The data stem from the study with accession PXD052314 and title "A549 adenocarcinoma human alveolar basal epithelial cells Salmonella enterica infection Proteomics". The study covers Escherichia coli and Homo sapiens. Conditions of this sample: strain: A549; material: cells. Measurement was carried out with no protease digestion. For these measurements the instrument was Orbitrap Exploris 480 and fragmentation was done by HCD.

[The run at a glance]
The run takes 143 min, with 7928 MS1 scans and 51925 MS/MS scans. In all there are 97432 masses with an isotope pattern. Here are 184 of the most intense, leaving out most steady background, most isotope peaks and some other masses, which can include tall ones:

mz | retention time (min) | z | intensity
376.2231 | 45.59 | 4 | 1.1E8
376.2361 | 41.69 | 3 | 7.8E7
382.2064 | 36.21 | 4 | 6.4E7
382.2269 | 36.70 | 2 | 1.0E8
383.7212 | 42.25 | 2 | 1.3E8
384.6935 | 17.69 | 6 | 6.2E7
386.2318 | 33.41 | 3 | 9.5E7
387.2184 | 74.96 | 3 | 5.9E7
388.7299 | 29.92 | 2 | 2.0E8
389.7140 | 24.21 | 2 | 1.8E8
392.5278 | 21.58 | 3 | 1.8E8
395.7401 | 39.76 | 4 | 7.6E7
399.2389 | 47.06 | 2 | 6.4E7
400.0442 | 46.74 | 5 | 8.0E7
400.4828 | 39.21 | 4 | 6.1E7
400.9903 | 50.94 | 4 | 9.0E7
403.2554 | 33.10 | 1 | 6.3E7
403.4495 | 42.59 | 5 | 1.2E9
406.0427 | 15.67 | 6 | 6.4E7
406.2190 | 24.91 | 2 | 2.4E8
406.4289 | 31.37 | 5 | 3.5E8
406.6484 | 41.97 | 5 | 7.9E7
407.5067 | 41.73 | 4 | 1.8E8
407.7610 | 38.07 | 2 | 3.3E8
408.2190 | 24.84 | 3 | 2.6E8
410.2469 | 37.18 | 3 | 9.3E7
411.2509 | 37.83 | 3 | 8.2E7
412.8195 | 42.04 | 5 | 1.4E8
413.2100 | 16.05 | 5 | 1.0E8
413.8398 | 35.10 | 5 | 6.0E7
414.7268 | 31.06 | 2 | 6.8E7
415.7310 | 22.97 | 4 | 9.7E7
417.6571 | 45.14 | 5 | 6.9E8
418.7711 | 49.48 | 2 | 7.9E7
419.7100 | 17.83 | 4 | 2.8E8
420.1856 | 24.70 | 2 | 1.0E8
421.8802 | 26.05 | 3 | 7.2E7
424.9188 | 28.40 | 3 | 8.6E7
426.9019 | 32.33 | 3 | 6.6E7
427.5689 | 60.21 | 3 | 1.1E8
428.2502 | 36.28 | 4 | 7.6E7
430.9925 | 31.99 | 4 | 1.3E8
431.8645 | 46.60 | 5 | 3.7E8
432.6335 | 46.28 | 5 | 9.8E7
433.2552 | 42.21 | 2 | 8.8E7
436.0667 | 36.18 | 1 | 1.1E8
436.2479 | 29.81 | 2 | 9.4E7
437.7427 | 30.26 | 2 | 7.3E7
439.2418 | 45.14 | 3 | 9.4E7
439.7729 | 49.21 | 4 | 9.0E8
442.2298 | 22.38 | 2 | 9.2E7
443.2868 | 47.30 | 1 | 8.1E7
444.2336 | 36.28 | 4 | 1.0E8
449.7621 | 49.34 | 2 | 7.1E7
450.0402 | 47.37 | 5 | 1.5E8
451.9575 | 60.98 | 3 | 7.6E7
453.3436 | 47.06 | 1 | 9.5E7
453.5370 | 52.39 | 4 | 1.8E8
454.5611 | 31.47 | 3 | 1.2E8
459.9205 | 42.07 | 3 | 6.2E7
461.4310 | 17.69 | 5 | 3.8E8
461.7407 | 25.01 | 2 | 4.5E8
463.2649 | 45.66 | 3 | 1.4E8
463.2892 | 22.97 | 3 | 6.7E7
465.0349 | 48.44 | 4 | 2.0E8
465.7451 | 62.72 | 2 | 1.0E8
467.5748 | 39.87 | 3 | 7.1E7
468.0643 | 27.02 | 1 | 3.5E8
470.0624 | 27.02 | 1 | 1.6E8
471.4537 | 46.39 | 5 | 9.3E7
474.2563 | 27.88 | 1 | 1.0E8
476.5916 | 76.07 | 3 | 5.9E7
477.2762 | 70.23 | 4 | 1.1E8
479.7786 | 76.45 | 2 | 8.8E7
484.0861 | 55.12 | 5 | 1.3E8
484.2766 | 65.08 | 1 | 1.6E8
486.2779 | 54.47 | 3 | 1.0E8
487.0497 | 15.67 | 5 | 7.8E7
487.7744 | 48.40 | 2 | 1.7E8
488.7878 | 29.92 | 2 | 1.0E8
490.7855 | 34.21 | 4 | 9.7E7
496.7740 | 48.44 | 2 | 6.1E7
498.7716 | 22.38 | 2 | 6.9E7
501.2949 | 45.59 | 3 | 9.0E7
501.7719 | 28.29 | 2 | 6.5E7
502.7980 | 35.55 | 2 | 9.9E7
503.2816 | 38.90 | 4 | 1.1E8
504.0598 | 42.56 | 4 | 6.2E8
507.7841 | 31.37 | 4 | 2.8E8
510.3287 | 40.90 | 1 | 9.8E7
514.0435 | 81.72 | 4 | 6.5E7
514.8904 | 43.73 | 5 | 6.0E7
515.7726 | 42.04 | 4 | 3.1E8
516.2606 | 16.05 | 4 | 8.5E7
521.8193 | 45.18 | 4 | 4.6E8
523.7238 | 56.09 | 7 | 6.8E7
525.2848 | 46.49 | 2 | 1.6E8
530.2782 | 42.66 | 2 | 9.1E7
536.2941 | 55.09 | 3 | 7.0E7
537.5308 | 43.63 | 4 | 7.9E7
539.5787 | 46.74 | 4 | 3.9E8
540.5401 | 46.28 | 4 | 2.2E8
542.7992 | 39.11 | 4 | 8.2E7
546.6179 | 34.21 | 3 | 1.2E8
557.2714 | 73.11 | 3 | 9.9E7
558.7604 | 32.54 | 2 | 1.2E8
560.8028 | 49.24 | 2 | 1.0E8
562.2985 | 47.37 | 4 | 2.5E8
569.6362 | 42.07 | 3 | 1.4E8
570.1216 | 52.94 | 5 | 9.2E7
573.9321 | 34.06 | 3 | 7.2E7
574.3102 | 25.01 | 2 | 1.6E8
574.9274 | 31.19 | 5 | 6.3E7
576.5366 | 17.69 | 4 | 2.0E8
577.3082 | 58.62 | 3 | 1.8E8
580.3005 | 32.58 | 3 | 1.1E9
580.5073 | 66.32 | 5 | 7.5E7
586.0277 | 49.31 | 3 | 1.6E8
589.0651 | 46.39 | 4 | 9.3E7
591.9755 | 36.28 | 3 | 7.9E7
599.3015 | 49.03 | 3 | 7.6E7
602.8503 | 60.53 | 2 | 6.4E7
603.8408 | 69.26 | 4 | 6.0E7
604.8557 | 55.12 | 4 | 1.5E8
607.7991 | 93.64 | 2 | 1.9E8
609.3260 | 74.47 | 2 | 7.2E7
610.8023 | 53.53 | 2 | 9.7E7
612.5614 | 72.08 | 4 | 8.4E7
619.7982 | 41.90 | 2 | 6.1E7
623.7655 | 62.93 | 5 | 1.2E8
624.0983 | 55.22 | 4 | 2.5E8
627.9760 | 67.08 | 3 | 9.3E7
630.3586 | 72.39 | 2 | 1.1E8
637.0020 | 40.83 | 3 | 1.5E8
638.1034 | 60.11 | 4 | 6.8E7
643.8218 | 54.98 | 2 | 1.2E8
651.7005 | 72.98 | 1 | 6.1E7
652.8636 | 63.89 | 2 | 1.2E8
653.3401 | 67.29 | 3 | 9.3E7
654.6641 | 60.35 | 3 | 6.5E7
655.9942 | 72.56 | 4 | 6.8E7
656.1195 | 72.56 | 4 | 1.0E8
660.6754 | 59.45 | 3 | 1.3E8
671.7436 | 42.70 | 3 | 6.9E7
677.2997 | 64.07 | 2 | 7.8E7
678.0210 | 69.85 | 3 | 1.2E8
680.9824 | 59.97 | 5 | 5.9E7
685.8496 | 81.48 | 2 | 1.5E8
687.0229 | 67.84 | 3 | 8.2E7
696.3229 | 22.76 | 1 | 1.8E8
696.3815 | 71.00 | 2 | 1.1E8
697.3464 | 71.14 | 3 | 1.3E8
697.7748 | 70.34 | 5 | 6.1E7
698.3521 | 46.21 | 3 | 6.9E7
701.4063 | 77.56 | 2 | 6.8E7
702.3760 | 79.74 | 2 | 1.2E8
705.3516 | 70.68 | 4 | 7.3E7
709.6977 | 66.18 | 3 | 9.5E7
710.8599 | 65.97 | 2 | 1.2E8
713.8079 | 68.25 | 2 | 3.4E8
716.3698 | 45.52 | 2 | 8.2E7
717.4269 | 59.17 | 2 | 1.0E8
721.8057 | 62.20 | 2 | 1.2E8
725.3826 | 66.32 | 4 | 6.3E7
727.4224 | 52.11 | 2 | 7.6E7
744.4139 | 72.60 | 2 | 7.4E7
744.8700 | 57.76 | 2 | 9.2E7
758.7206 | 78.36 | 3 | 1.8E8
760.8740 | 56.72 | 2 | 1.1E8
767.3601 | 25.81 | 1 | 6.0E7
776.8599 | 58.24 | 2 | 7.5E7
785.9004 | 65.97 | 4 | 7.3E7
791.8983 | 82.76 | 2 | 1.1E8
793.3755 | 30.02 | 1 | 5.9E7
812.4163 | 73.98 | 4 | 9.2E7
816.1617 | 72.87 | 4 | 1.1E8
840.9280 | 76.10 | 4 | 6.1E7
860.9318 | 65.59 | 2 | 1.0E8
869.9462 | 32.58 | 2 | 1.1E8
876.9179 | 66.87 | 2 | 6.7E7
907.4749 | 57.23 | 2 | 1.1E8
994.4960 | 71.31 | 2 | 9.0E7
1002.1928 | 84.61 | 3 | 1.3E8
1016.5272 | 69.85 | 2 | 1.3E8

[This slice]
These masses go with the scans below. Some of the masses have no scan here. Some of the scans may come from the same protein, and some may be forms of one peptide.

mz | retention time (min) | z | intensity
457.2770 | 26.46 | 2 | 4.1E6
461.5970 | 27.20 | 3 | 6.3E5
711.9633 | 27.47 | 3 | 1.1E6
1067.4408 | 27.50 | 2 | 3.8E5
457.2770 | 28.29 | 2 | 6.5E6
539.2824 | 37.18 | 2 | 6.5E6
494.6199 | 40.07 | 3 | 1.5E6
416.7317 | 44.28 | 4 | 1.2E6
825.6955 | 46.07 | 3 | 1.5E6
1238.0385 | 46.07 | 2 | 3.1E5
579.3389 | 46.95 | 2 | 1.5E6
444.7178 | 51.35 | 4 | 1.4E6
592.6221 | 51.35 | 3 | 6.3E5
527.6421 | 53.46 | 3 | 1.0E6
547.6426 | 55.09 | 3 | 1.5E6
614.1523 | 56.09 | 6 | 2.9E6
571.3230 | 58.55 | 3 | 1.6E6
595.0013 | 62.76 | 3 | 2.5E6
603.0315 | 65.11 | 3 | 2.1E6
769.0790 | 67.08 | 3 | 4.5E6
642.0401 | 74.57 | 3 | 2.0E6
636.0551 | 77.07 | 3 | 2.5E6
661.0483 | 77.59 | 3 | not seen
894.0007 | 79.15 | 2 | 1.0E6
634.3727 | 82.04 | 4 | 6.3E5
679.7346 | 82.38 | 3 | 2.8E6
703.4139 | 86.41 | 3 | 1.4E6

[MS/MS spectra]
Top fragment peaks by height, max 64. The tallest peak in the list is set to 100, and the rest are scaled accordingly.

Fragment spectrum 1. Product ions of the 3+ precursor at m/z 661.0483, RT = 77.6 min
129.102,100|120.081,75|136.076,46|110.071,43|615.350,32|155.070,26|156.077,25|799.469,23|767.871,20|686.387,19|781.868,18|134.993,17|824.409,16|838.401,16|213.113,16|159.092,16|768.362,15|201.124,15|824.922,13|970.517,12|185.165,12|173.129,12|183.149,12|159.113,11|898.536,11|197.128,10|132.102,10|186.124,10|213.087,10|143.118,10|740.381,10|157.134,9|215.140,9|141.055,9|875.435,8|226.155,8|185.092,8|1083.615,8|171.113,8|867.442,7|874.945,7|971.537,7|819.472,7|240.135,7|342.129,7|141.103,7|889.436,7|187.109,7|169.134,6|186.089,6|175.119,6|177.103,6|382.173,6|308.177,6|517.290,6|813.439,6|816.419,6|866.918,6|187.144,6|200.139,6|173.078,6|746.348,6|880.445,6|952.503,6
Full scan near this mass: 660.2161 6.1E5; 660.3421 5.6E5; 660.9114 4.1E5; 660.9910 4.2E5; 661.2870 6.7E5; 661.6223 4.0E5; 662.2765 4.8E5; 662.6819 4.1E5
Sequence: ELDLKATQALVLAPTREL
Match confidence: fairly confident, 90%
Source protein: Eukaryotic initiation factor 4A-I (EIF4A1, P60842)
Annotation: 132.102 is y1 | 615.350 is y5 | 308.177 is y5++ | 686.387 is y6 | 799.469 is y7 | 898.536 is y8 | 970.517 is b9 | 1083.615 is b10 | 952.503 is b9-H2O | 215.140 is a2

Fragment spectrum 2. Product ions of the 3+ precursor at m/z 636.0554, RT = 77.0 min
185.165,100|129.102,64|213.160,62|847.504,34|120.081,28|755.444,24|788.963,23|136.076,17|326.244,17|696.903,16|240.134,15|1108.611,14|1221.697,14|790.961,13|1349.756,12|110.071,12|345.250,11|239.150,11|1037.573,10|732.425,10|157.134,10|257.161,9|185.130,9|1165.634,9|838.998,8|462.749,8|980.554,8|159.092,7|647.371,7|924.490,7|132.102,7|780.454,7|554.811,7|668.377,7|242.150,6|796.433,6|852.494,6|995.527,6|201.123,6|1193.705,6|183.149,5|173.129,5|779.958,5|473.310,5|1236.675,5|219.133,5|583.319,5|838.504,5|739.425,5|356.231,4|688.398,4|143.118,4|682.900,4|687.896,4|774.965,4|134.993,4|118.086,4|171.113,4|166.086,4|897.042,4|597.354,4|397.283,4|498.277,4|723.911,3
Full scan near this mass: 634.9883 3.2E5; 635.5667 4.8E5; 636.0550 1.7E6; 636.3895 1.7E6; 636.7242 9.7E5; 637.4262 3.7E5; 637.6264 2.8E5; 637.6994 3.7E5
Sequence: LVLAPTRELAQQIQKVV
Match confidence: fairly confident, 90%
Source protein: Eukaryotic initiation factor 4A-I (EIF4A1, P60842)
Annotation: 118.086 is y1 | 345.250 is y3 | 173.129 is y3++ | 473.310 is y4 | 755.444 is y13++ | 790.961 is y14++ | 847.504 is y15++ | 897.042 is y16++ | 213.160 is b2 | 326.244 is b3 | 397.283 is b4 | 838.504 is y15-H2O++ | 838.998 is y15-NH3++ | 185.165 is a2 | 356.231 is internal QKV | 668.377 is internal PTRELA

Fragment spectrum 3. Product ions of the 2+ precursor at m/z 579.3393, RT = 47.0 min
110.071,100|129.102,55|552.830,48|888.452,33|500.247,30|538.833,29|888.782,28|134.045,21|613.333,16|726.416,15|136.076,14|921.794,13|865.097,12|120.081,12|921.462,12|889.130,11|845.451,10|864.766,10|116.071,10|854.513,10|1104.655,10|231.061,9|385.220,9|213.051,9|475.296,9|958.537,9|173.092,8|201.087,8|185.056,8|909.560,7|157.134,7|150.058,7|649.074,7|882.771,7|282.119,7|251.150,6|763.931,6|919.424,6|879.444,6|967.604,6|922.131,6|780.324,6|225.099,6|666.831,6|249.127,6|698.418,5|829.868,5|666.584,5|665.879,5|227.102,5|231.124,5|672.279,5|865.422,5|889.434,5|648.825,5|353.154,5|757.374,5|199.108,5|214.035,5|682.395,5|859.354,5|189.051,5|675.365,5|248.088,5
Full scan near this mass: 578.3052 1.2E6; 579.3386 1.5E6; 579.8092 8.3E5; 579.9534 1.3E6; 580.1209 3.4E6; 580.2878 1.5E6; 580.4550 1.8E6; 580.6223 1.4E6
Sequence: LAQQIQKVVM
Match confidence: fairly confident, 90%
Source protein: Eukaryotic initiation factor 4A-I (EIF4A1, P60842)
Annotation: 150.058 is y1 | 249.127 is y2 | 682.395 is b6 | 909.560 is b8 | 157.134 is a2

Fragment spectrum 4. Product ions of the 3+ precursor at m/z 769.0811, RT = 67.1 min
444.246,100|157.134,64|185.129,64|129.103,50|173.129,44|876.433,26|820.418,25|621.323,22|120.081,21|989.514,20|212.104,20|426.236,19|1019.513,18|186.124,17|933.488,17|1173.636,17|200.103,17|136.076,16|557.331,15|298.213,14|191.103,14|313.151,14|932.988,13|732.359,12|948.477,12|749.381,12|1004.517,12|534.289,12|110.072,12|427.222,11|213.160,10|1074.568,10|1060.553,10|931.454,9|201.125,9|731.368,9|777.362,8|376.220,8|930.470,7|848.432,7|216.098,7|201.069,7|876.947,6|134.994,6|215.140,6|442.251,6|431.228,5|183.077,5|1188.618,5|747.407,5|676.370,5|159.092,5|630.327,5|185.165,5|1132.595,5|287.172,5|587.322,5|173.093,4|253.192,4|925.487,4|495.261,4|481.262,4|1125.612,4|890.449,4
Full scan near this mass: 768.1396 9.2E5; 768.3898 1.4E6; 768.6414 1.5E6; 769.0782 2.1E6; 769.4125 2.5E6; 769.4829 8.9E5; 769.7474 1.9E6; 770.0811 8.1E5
Sequence: AILPCIKGYDVIAQAQSGTGKTA
Match confidence: tentative, 50%
Other candidates: AIIPCIKGYDVIAQAQSGTGKTA (tentative, 50%)
The sequence fits with Ile and with Leu.
Source protein: Eukaryotic initiation factor 4A-I (EIF4A1, P60842) (or a close relative)
Annotation, taking the likeliest candidate: 191.103 is y2 | 376.220 is y4 | 534.289 is y6 | 621.323 is y7 | 749.381 is y8 | 820.418 is y9 | 948.477 is y10 | 1019.513 is y11 | 1132.595 is y12 | 1004.517 is y20++ | 185.129 is b2 | 298.213 is b3 | 1074.568 is b10 | 1173.636 is b11 | 587.322 is b11++ | 173.093 is y2-H2O | 731.368 is y8-H2O | 732.359 is y8-NH3 | 930.470 is y10-H2O | 931.454 is y10-NH3 | 157.134 is a2 | 216.098 is internal GTG | 287.172 is internal TGK | 442.251 is internal PCIK | 136.076 is immonium Y

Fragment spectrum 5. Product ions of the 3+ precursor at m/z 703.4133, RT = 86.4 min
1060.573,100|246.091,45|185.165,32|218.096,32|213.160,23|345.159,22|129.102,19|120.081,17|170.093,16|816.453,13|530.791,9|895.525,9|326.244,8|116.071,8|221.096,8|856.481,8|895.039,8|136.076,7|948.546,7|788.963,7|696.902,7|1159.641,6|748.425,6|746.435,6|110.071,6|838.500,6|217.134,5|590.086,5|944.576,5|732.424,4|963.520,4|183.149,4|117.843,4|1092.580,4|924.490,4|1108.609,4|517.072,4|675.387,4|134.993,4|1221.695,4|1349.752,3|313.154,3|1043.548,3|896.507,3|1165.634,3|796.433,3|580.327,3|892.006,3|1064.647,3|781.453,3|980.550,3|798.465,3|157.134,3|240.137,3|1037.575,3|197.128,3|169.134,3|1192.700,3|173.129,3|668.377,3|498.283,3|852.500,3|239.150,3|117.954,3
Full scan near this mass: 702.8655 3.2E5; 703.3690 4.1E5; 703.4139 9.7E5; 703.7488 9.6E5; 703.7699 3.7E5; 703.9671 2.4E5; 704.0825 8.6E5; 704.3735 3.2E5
Relative to scan 2, this peptide measures about 202.07 Da heavier. The peaks in common include scan 2's b2 and b3. Moved by the same mass, divided by the ion's charge: scan 2's y4 to 675.387 (y6 here), y13++ to 856.481 (y15++ here), y14++ to 892.006 (y16++ here), y15++ to 948.546 (y17++ here).
Sequence: LVLAPTRELAQQIQKVVMA
Match confidence: confident, 99%
Source protein: Eukaryotic initiation factor 4A-I (EIF4A1, P60842)
Annotation: 221.096 is y2 | 675.387 is y6 | 856.481 is y15++ | 892.006 is y16++ | 948.546 is y17++ | 213.160 is b2 | 326.244 is b3 | 1064.647 is b10 | 1192.700 is b11 | 781.453 is b14++ | 895.039 is b16++ | 944.576 is b17++ | 748.425 is y13-H2O++ | 185.165 is a2 | 668.377 is internal PTRELA
Probable co-eluting peptide: NMVPFPRLHFF (2+), giving 246.091 is b2 | 313.154 is y2 | 345.159 is b3 | 816.453 is y6 | 963.520 is y7 | 1060.573 is y8 | 1092.580 is b9 | 1159.641 is y9

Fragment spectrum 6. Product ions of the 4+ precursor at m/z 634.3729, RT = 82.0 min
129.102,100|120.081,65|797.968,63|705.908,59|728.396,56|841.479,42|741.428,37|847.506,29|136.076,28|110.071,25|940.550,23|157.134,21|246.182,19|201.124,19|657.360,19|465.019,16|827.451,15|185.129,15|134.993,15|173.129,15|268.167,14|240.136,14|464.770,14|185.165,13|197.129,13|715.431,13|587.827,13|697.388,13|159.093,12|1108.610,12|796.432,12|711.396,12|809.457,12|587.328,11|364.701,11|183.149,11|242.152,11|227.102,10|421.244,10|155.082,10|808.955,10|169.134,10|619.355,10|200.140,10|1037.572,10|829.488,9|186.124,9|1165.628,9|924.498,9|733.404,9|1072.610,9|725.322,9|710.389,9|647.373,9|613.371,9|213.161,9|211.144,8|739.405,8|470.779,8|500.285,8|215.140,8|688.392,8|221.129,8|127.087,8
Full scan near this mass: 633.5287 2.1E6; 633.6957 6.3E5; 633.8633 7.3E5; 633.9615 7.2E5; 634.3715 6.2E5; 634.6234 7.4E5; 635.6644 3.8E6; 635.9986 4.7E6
Sequence: DLKATQALVLAPTRELAQQIQKV
Match confidence: fairly confident, 90%
Source protein: Eukaryotic initiation factor 4A-I (EIF4A1, P60842)
Annotation: 246.182 is y2 | 705.908 is y12++ | 741.428 is y13++ | 797.968 is y14++ | 847.506 is y15++ | 657.360 is b6 | 728.396 is b7 | 364.701 is b7++ | 841.479 is b8 | 421.244 is b8++ | 940.550 is b9 | 470.779 is b9++ | 697.388 is y12-NH3++ | 710.389 is b7-H2O | 1072.610 is b20-NH3++ | 201.124 is a2 | 500.285 is internal TREL

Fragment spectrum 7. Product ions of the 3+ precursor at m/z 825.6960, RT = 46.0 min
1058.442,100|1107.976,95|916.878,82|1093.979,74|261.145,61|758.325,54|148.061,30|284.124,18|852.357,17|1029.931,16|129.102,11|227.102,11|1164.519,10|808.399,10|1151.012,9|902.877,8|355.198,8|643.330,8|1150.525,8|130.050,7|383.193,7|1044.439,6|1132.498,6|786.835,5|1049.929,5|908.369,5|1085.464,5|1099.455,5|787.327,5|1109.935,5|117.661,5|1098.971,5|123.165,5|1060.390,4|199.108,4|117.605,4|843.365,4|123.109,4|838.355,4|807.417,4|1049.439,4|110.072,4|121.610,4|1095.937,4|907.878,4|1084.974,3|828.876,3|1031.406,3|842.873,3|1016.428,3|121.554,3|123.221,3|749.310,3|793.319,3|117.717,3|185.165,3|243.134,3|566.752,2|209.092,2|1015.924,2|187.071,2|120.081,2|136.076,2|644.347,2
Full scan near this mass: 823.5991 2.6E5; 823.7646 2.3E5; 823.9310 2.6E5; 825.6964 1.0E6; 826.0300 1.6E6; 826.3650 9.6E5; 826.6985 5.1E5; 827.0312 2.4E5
Sequence: (+42.01)-SASQDSRSRDNGPDGMEPEGVIE
Match confidence: fairly confident, 90%
Source protein: Eukaryotic initiation factor 4A-I (EIF4A1, P60842)
Annotation: 148.061 is y1 | 261.145 is y2 | 643.330 is y6 | 130.050 is b1 | 1132.498 is b10 | 566.752 is b10++ | 758.325 is b14++ | 786.835 is b15++ | 852.357 is b16++ | 916.878 is b17++ | 1029.931 is b19++ | 1058.442 is b20++ | 1107.976 is b21++ | 1164.519 is b22++ | 243.134 is y2-H2O | 843.365 is b8-H2O | 907.878 is b17-H2O++ | 908.369 is b17-NH3++ | 1049.439 is b20-H2O++ | 1049.929 is b20-NH3++ | 1098.971 is b21-H2O++ | 1099.455 is b21-NH3++ | 187.071 is internal EG | 199.108 is internal EP-CO | 209.092 is internal EP-H2O | 227.102 is internal EP | 284.124 is internal PEG | 383.193 is internal PEGV

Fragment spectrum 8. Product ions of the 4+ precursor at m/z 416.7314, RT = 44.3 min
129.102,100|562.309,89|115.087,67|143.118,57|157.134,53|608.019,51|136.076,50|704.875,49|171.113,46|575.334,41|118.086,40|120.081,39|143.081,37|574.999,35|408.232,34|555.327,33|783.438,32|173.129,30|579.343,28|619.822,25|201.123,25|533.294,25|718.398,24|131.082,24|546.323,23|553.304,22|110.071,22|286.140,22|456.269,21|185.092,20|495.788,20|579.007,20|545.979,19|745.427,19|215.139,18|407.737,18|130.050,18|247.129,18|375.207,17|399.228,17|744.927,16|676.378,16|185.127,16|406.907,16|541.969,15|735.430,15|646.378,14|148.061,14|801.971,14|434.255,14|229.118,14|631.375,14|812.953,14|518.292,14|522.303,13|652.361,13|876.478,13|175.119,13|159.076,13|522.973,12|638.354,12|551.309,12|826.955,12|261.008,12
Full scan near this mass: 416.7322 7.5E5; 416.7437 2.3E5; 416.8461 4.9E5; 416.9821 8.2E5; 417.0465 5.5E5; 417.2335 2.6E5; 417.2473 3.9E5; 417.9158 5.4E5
Sequence: AALGLDPDKHLGKTLD
Match confidence: confident, 99%
Source protein: Diphthine--ammonia ligase (DPH6, Q7L8W6)
Annotation: 247.129 is y2 | 533.294 is y5 | 646.378 is y6 | 783.438 is y7 | 456.269 is y8++ | 562.309 is y10++ | 375.207 is y10+++ | 619.822 is y11++ | 704.875 is y13++ | 143.081 is b2 | 638.354 is b7 | 229.118 is y2-H2O | 553.304 is y10-H2O++ | 115.087 is a2 | 286.140 is internal GLD | 110.071 is immonium H

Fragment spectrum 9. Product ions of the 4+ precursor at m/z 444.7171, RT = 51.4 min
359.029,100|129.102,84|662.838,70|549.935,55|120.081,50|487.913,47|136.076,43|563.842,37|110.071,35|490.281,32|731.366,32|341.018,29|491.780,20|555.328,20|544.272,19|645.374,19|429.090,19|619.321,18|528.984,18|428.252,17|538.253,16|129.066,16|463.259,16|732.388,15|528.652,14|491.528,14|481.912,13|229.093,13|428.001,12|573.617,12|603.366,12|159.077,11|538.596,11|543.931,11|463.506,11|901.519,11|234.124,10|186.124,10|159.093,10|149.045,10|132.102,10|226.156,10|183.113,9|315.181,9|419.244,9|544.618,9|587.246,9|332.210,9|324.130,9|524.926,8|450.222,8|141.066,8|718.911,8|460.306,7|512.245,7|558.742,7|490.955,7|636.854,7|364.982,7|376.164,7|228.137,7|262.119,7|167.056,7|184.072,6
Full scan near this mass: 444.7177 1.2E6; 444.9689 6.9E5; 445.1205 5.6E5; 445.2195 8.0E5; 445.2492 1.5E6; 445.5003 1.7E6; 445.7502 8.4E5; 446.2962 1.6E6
Sequence: GAGEHSGRYEELARML
Match confidence: confident, 99%
Source protein: Monoglyceride lipase (MGLL, Q99685)
Annotation: 132.102 is y1 | 419.244 is y3 | 490.281 is y4 | 603.366 is y5 | 619.321 is y10++ | 662.838 is y11++ | 731.366 is y12++ | 487.913 is y12+++ | 549.935 is y14+++ | 573.617 is y15+++ | 129.066 is b2 | 587.246 is b11++ | 324.130 is internal GEH | 110.071 is immonium H | 136.076 is immonium Y

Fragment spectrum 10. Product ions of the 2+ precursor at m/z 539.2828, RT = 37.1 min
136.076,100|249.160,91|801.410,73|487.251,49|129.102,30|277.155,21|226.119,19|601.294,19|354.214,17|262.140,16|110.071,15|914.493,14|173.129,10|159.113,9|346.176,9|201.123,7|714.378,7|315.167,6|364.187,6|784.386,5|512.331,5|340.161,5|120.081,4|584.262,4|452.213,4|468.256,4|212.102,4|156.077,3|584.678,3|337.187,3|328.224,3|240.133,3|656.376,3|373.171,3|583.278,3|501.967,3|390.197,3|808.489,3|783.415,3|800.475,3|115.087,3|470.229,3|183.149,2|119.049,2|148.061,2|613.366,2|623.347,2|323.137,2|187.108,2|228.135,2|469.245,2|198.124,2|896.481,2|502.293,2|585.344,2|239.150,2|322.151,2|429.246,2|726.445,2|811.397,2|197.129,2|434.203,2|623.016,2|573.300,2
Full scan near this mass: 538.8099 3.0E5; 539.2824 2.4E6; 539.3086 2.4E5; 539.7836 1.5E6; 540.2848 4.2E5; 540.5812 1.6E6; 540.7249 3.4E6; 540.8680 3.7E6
Sequence: no confident match

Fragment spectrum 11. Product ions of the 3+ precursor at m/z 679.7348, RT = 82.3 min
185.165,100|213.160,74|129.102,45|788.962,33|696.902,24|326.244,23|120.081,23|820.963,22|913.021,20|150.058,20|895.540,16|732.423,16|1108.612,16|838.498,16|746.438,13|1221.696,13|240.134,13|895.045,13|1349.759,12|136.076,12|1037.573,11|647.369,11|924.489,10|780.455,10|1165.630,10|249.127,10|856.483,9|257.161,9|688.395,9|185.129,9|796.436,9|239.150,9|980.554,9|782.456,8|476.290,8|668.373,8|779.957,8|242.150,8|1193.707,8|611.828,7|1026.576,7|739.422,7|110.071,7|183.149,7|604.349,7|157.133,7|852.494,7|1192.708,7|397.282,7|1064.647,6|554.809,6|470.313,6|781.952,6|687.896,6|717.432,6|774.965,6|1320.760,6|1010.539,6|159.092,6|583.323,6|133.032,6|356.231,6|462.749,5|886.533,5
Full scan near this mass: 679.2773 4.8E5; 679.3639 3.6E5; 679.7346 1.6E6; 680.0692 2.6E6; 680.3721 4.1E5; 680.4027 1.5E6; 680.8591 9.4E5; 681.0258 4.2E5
Against scan 5, the neutral mass is about 71.04 Da lighter. The peaks in common include scan 5's b2, b3, b10, b11 and b16++. Shifted by that mass, divided by the ion's charge: that scan's y2 to 150.058 (y1 here), y6 to 604.349 (y5 here), y15++ to 820.963 (y14++ here), y16++ to 856.483 (y15++ here), y17++ to 913.021 (y16++ here).
Sequence: LVLAPTRELAQQIQKVVM
Match confidence: confident, 99%
Source protein: Eukaryotic initiation factor 4A-I (EIF4A1, P60842)
Annotation: 150.058 is y1 | 249.127 is y2 | 476.290 is y4 | 604.349 is y5 | 717.432 is y6 | 820.963 is y14++ | 856.483 is y15++ | 913.021 is y16++ | 213.160 is b2 | 326.244 is b3 | 397.282 is b4 | 1064.647 is b10 | 1192.708 is b11 | 1320.760 is b12 | 895.045 is b16++ | 886.533 is b16-NH3++ | 185.165 is a2 | 157.133 is internal LA-CO | 185.129 is internal LA | 242.150 is internal QI | 257.161 is internal QK | 356.231 is internal QKV | 668.373 is internal PTRELA | 895.540 is b16++ isotope | 1193.707 is b11 isotope

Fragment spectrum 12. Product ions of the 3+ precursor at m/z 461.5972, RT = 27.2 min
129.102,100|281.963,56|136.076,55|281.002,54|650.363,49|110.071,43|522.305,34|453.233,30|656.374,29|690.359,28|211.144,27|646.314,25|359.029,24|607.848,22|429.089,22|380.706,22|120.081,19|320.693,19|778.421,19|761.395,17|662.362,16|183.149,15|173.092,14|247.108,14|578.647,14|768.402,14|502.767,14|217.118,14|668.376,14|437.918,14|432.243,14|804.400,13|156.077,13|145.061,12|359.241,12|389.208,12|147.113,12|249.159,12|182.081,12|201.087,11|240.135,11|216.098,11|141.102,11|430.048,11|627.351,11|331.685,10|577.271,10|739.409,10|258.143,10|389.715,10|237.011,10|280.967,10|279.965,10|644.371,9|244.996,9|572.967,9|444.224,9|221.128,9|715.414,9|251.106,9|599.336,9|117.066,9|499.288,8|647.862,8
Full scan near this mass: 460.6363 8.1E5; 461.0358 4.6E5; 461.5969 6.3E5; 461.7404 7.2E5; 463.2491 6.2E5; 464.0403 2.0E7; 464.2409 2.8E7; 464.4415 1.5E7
Sequence: APTRELAQQIQK
Match confidence: fairly confident, 90%
Source protein: Eukaryotic initiation factor 4A-I (EIF4A1, P60842) (or a close relative)
Annotation: 147.113 is y1 | 644.371 is y5 | 715.414 is y6 | 607.848 is y10++ | 656.374 is y11++ | 437.918 is y11+++ | 668.376 is b6 | 739.409 is b7 | 129.102 is y1-H2O | 258.143 is y2-NH3 | 499.288 is y4-NH3 | 627.351 is y5-NH3 | 599.336 is y10-NH3++ | 647.862 is y11-NH3++ | 650.363 is b6-H2O | 141.102 is a2

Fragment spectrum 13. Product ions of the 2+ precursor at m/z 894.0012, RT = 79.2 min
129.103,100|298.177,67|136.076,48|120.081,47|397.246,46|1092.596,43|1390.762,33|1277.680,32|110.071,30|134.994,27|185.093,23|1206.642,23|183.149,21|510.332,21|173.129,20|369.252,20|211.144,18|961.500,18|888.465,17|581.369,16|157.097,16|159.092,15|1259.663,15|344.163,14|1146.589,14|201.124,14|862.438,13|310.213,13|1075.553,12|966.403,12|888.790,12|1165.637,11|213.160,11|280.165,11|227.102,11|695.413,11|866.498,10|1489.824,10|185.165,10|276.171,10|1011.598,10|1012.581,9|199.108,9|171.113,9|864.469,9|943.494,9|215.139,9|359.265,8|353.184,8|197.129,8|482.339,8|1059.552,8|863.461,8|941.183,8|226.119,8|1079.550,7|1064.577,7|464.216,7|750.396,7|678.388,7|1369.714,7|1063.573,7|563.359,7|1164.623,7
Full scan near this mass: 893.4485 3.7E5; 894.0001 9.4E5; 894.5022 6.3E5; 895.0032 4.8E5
Sequence: SPLVLANPESATTFKVL
Match confidence: confident, 99%
Source protein: Monoglyceride lipase (MGLL, Q99685)
Annotation: 359.265 is y3 | 866.498 is y8 | 1092.596 is y10 | 1206.642 is y11 | 1277.680 is y12 | 1390.762 is y13 | 1489.824 is y14 | 185.093 is b2 | 298.177 is b3 | 397.246 is b4 | 510.332 is b5 | 581.369 is b6 | 695.413 is b7 | 213.160 is y2-H2O | 1259.663 is y12-H2O | 280.165 is b3-H2O | 563.359 is b6-H2O | 678.388 is b7-NH3 | 157.097 is a2 | 369.252 is a4 | 482.339 is a5 | 183.149 is internal PL-CO | 199.108 is internal PE-CO | 211.144 is internal PL | 227.102 is internal PE | 276.171 is internal FK | 310.213 is internal PLV | 120.081 is immonium F

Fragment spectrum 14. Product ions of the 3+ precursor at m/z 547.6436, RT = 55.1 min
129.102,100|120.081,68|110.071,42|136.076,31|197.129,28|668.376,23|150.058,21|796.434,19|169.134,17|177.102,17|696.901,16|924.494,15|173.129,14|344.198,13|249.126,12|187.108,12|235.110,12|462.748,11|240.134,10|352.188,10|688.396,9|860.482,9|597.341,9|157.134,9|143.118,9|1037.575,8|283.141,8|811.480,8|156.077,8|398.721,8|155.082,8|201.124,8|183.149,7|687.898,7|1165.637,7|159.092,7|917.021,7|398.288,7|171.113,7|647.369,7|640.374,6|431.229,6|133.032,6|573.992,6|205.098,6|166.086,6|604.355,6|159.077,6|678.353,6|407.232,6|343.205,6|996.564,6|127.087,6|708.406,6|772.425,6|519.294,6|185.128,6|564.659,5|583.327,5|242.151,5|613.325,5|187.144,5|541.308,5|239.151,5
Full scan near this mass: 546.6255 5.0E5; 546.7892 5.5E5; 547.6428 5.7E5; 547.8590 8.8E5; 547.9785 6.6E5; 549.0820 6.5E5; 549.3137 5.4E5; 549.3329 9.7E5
Compared with scan 11, this peptide measures about 396.27 Da lighter. The peaks in common include that scan's y1, y2 and y5. Shifted by that mass, divided by the ion's charge: scan 11's b10 to 668.376 (b6 here), b11 to 796.434 (b7 here), b12 to 924.494 (b8 here), b16++ to 696.901 (b12++ here).
Sequence: PTRELAQQIQKVVM
Match confidence: confident, 99%
Source protein: Eukaryotic initiation factor 4A-I (EIF4A1, P60842)
Annotation: 150.058 is y1 | 249.126 is y2 | 604.355 is y5 | 772.425 is y13++ | 597.341 is b5 | 668.376 is b6 | 796.434 is b7 | 398.721 is b7++ | 924.494 is b8 | 462.748 is b8++ | 1037.575 is b9 | 519.294 is b9++ | 1165.637 is b10 | 583.327 is b10++ | 647.369 is b11++ | 696.901 is b12++ | 687.898 is b12-H2O++ | 688.396 is b12-NH3++ | 171.113 is a2

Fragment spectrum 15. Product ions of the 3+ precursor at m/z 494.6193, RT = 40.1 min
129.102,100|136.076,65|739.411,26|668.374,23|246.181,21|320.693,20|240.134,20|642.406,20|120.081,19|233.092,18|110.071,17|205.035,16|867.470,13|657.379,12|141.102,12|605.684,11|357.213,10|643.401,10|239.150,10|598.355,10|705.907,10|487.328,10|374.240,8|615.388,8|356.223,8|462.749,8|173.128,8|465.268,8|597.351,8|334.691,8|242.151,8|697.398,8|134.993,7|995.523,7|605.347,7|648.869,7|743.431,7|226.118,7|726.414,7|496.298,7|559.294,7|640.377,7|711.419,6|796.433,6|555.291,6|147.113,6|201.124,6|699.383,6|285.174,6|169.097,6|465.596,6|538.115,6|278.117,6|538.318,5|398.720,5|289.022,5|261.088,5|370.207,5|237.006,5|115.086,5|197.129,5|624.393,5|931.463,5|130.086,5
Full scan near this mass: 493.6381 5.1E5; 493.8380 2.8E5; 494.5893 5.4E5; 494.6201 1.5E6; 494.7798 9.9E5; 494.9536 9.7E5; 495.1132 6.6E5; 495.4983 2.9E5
Against scan 12, the neutral mass is about 99.07 Da heavier. Shared peaks include scan 12's b6 and b7. Moved by the same mass, divided by the ion's charge: that scan's y1 to 246.181 (y2 here), y5 to 743.431 (y6 here), y10++ to 657.379 (y11++ here), y11++ to 705.907 (y12++ here).
Sequence: APTRELAQQIQKV
Match confidence: confident, 99%
Source protein: Eukaryotic initiation factor 4A-I (EIF4A1, P60842) (or a close relative)
Annotation: 246.181 is y2 | 374.240 is y3 | 487.328 is y4 | 615.388 is y5 | 743.431 is y6 | 657.379 is y11++ | 705.907 is y12++ | 169.097 is b2 | 555.291 is b5 | 668.374 is b6 | 334.691 is b6++ | 739.411 is b7 | 370.207 is b7++ | 867.470 is b8 | 995.523 is b9 | 357.213 is y3-NH3 | 598.355 is y5-NH3 | 726.414 is y6-NH3 | 648.869 is y11-NH3++ | 697.398 is y12-NH3++ | 141.102 is a2 | 242.151 is a3 | 640.377 is a6 | 711.419 is a7

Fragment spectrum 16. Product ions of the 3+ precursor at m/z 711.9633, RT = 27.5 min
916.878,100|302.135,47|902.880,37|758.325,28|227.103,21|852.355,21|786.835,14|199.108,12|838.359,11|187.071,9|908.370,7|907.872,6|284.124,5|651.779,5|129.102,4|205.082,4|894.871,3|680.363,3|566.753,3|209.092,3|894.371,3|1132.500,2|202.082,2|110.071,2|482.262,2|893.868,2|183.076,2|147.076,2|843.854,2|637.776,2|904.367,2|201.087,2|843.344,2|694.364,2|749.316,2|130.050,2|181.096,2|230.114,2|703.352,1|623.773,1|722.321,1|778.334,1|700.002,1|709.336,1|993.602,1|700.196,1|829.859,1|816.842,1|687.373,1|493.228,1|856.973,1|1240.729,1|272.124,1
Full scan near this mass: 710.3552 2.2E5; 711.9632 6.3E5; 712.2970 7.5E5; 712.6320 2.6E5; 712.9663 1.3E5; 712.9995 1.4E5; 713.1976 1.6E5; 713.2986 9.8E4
Compared with scan 7, this peptide measures about 341.20 Da lighter. Recurring here: that scan's b1, b10, b10++, b14++, b15++, b16++ and b17++. Moved by the same mass: scan 7's y6 to 302.135 (y3 here).
Sequence: (+42.01)-SASQDSRSRDNGPDGMEPEG
Match confidence: fairly confident, 90%
Source protein: Eukaryotic initiation factor 4A-I (EIF4A1, P60842)
Annotation: 205.082 is y2 | 302.135 is y3 | 130.050 is b1 | 201.087 is b2 | 1132.500 is b10 | 566.753 is b10++ | 623.773 is b11++ | 758.325 is b14++ | 786.835 is b15++ | 852.355 is b16++ | 916.878 is b17++ | 187.071 is y2-H2O | 284.124 is y3-H2O | 183.076 is b2-H2O | 749.316 is b14-H2O++ | 907.872 is b17-H2O++ | 908.370 is b17-NH3++ | 199.108 is internal EP-CO | 209.092 is internal EP-H2O | 227.103 is internal EP

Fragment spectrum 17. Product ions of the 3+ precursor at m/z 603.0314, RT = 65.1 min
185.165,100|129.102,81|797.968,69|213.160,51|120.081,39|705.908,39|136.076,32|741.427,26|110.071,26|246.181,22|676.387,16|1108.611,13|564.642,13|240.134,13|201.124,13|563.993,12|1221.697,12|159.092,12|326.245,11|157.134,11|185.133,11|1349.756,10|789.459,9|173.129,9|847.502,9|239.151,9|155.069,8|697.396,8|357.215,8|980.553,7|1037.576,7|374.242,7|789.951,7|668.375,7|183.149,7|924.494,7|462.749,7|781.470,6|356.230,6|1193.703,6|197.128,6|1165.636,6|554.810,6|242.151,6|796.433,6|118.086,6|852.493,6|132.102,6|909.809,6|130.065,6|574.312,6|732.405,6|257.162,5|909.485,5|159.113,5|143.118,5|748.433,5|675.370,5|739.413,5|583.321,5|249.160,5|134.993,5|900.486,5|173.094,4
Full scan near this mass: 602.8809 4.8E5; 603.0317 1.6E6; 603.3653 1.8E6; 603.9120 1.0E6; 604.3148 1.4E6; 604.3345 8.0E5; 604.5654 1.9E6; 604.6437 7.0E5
Against scan 2, this peptide measures about 99.07 Da lighter. The peaks in common include that scan's b2, b3 and y1. Shifted by that mass, divided by the ion's charge: that scan's y3 to 246.181 (y2 here), y4 to 374.242 (y3 here), y13++ to 705.908 (y12++ here), y14++ to 741.427 (y13++ here), y15++ to 797.968 (y14++ here).
Sequence: LVLAPTRELAQQIQKV
Match confidence: fairly confident, 90%
Source protein: Eukaryotic initiation factor 4A-I (EIF4A1, P60842) (or a close relative)
Annotation: 118.086 is y1 | 246.181 is y2 | 374.242 is y3 | 705.908 is y12++ | 741.427 is y13++ | 797.968 is y14++ | 847.502 is y15++ | 213.160 is b2 | 326.245 is b3 | 356.230 is y3-H2O | 357.215 is y3-NH3 | 697.396 is y12-NH3++ | 789.459 is y14-NH3++ | 185.165 is a2 | 242.151 is internal QI | 257.162 is internal QK | 668.375 is internal PTRELA

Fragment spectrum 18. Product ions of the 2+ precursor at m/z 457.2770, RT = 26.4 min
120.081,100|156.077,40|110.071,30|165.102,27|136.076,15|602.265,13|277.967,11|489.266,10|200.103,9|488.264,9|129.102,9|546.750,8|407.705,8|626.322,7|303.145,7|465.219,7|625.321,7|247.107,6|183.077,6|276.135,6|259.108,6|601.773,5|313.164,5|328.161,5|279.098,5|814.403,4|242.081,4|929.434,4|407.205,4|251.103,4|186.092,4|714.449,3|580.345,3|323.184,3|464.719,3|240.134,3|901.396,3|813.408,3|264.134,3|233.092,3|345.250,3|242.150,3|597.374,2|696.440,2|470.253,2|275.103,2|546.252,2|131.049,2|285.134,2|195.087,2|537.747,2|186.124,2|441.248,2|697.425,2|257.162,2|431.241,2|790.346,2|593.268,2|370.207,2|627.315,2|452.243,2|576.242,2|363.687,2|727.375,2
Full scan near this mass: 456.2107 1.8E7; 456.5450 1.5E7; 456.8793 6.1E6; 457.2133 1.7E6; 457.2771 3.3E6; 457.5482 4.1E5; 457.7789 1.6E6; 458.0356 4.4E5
Sequence: AQQIQKVV
Match confidence: fairly confident, 90%
Source protein: Eukaryotic initiation factor 4A-I (EIF4A1, P60842)
Annotation: 345.250 is y3 | 714.449 is y6 | 200.103 is b2 | 328.161 is b3 | 441.248 is b4 | 697.425 is y6-NH3 | 183.077 is b2-NH3

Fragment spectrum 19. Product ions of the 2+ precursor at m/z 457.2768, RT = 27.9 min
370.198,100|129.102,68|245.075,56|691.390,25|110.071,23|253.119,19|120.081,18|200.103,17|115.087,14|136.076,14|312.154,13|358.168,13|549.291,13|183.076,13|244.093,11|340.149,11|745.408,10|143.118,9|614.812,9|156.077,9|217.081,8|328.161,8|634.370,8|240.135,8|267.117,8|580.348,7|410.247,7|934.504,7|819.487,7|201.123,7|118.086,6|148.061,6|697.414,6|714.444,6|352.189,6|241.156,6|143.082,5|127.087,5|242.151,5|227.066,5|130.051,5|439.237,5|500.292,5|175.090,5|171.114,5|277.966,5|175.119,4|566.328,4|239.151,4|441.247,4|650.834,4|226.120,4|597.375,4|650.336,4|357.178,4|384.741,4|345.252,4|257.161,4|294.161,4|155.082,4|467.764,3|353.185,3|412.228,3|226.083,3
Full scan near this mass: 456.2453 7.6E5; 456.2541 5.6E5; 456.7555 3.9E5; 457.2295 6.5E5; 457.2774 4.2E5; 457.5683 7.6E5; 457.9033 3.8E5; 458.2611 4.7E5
The same precursor as scan 18. The peaks in common include that scan's b2, b3, b4, y3 and y6.
Sequence: AQQIQKVV
Match confidence: fairly confident, 90%
Source protein: Eukaryotic initiation factor 4A-I (EIF4A1, P60842)
Annotation: 118.086 is y1 | 345.252 is y3 | 714.444 is y6 | 200.103 is b2 | 328.161 is b3 | 441.247 is b4 | 697.414 is y6-NH3 | 183.076 is b2-NH3

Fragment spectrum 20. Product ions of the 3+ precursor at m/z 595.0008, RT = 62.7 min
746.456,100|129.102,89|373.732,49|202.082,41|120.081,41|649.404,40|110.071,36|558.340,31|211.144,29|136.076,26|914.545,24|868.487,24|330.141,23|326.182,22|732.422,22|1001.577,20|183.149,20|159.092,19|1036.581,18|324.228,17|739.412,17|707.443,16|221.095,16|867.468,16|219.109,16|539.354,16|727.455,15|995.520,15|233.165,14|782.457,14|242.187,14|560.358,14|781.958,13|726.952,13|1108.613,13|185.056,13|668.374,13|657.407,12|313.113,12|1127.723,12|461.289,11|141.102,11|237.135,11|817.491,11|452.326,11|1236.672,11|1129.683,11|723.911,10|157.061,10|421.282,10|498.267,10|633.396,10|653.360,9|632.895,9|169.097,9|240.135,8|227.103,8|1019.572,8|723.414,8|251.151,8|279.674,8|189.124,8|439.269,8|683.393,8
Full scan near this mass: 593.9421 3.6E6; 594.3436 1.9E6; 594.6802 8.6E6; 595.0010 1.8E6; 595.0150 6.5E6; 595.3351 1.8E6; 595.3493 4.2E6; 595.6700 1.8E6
Against scan 15, the neutral mass is about 301.14 Da heavier. The peaks in common include that scan's b2, b6, b7, b8 and b9.
Sequence: APTRELAQQIQKVVMA
Match confidence: confident, 99%
Source protein: Eukaryotic initiation factor 4A-I (EIF4A1, P60842)
Annotation: 221.095 is y2 | 169.097 is b2 | 668.374 is b6 | 739.412 is b7 | 867.468 is b8 | 995.520 is b9 | 498.267 is b9++ | 1108.613 is b10 | 1236.672 is b11 | 732.422 is b13++ | 781.958 is b14++ | 326.182 is b6-NH3++ | 723.414 is b13-H2O++ | 723.911 is b13-NH3++ | 141.102 is a2 | 782.457 is b14++ isotope

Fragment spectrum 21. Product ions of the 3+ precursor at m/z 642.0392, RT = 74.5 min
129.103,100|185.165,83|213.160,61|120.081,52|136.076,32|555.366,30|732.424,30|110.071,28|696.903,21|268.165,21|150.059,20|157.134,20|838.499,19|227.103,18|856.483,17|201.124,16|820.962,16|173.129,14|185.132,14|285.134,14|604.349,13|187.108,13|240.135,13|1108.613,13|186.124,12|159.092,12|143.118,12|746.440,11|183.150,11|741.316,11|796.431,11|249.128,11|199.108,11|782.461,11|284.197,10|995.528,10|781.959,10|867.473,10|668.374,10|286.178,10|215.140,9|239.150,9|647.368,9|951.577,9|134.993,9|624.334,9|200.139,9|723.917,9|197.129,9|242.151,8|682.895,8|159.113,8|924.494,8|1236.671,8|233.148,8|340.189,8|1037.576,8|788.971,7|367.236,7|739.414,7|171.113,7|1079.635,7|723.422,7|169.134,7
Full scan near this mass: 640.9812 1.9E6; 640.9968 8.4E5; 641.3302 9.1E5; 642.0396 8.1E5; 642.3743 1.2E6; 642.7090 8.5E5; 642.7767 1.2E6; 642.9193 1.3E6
Against scan 11, the neutral mass is about 113.09 Da lighter. Recurring here: that scan's y1, y2, y5, y14++ and y15++. Shifted by that mass, divided by the ion's charge: scan 11's b3 to 213.160 (b2 here), b4 to 284.197 (b3 here), b11 to 1079.635 (b10 here), b16++ to 838.499 (b15++ here).
Sequence: VLAPTRELAQQIQKVVM
Match confidence: confident, 99%
Source protein: Eukaryotic initiation factor 4A-I (EIF4A1, P60842)
Annotation: 150.059 is y1 | 249.128 is y2 | 604.349 is y5 | 820.962 is y14++ | 856.483 is y15++ | 213.160 is b2 | 284.197 is b3 | 1079.635 is b10 | 788.971 is b14++ | 838.499 is b15++ | 185.165 is a2 | 668.374 is internal PTRELA

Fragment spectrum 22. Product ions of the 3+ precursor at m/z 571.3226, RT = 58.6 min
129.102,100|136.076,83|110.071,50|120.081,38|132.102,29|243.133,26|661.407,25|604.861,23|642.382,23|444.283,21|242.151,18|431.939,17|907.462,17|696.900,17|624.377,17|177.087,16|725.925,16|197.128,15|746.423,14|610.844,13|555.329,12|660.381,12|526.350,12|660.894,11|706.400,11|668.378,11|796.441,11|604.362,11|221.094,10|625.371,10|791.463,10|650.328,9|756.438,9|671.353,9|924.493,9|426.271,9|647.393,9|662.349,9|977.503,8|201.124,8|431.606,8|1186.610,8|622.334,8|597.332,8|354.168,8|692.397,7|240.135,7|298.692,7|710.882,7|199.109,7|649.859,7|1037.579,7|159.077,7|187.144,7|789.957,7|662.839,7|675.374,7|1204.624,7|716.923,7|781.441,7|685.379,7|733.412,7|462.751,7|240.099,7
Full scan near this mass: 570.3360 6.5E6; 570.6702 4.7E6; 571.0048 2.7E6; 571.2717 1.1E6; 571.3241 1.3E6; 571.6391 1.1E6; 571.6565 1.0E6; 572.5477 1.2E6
Against scan 20, this peptide measures about 71.03 Da lighter. Recurring here: scan 20's y2. Shifted by that mass, divided by the ion's charge: scan 20's b6 to 597.332 (b5 here), b7 to 668.378 (b6 here), b8 to 796.441 (b7 here), b9 to 924.493 (b8 here), b9++ to 462.751 (b8++ here).
Sequence: PTRELAQQIQKVVMA
Match confidence: fairly confident, 90%
Source protein: Eukaryotic initiation factor 4A-I (EIF4A1, P60842)
Annotation: 221.094 is y2 | 675.374 is y6 | 199.109 is b2 | 597.332 is b5 | 668.378 is b6 | 796.441 is b7 | 924.493 is b8 | 462.751 is b8++ | 1037.579 is b9 | 696.900 is b12++ | 746.423 is b13++ | 907.462 is b8-NH3

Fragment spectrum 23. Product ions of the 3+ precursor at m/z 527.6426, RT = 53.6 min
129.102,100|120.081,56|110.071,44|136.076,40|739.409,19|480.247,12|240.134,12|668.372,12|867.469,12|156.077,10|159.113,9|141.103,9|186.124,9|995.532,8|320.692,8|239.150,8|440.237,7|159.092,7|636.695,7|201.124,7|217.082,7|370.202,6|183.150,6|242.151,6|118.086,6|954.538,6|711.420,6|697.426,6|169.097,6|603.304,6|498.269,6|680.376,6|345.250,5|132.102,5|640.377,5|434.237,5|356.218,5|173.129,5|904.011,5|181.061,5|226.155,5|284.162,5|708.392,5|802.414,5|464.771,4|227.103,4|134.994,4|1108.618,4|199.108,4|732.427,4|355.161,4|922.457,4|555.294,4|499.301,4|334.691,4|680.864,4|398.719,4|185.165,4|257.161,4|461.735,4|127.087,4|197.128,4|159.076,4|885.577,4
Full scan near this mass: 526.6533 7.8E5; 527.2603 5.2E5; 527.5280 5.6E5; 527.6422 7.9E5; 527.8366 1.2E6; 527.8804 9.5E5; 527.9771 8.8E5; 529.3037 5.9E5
Compared with scan 15, this peptide measures about 99.07 Da heavier. Shared peaks include that scan's b2, b5, b6, b6++, b7, b8 and b9. Moved by the same mass: scan 15's y2 to 345.250 (y3 here).
Sequence: APTRELAQQIQKVV
Match confidence: confident, 99%
Source protein: Eukaryotic initiation factor 4A-I (EIF4A1, P60842)
Annotation: 118.086 is y1 | 345.250 is y3 | 173.129 is y3++ | 169.097 is b2 | 555.294 is b5 | 668.372 is b6 | 334.691 is b6++ | 739.409 is b7 | 867.469 is b8 | 434.237 is b8++ | 995.532 is b9 | 498.269 is b9++ | 1108.618 is b10 | 732.427 is b13++ | 697.426 is y6-NH3 | 141.103 is a2 | 242.151 is a3 | 640.377 is a6 | 711.420 is a7

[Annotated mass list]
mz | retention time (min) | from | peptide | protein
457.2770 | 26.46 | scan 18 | AQQIQKVV | EIF4A1
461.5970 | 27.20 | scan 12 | APTRELAQQIQK | EIF4A1 (or a close relative)
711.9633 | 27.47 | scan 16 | (+42.01)-SASQDSRSRDNGPDGMEPEG | EIF4A1
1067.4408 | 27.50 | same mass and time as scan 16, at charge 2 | (+42.01)-SASQDSRSRDNGPDGMEPEG | EIF4A1
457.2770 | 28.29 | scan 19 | AQQIQKVV | EIF4A1
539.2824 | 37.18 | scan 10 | no label | -
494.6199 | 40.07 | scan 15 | APTRELAQQIQKV | EIF4A1 (or a close relative)
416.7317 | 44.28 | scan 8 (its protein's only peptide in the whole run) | AALGLDPDKHLGKTLD | DPH6 (rests on one peptide)
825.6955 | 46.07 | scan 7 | (+42.01)-SASQDSRSRDNGPDGMEPEGVIE | EIF4A1
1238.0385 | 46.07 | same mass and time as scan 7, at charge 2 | (+42.01)-SASQDSRSRDNGPDGMEPEGVIE | EIF4A1
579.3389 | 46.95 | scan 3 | LAQQIQKVVM | EIF4A1
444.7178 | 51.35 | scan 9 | GAGEHSGRYEELARML | MGLL
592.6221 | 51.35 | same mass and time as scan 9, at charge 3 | GAGEHSGRYEELARML | MGLL
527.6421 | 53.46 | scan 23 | APTRELAQQIQKVV | EIF4A1
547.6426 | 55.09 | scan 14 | PTRELAQQIQKVVM | EIF4A1
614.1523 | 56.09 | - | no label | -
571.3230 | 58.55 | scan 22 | PTRELAQQIQKVVMA | EIF4A1
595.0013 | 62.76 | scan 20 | APTRELAQQIQKVVMA | EIF4A1
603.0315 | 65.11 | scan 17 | LVLAPTRELAQQIQKV | EIF4A1 (or a close relative)
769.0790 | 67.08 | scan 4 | AILPCIKGYDVIAQAQSGTGKTA (I or L uncertain) | EIF4A1 (or a close relative)
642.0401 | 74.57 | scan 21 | VLAPTRELAQQIQKVVM | EIF4A1
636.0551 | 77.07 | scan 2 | LVLAPTRELAQQIQKVV | EIF4A1
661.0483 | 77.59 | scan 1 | ELDLKATQALVLAPTREL | EIF4A1
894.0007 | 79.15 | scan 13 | SPLVLANPESATTFKVL | MGLL
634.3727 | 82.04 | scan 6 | DLKATQALVLAPTRELAQQIQKV | EIF4A1
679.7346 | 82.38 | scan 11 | LVLAPTRELAQQIQKVVM | EIF4A1
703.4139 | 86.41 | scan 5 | LVLAPTRELAQQIQKVVMA | EIF4A1

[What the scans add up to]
- Scans 1, 2, 3, 4, 5, 6, 7, 11, 12, 14, 15, 16, 17, 18, 19, 20, 21, 22 and 23: 18 peptides of Eukaryotic initiation factor 4A-I (EIF4A1, P60842). These scans cover residues 2-24, 62-84 and 95-122 of its 406 residues. 4 of the peptides could also come from a close relative.
- Scans 9 and 13: 2 peptides of Monoglyceride lipase (MGLL, Q99685). These scans cover residues 50-65 and 146-162 of its 303 residues.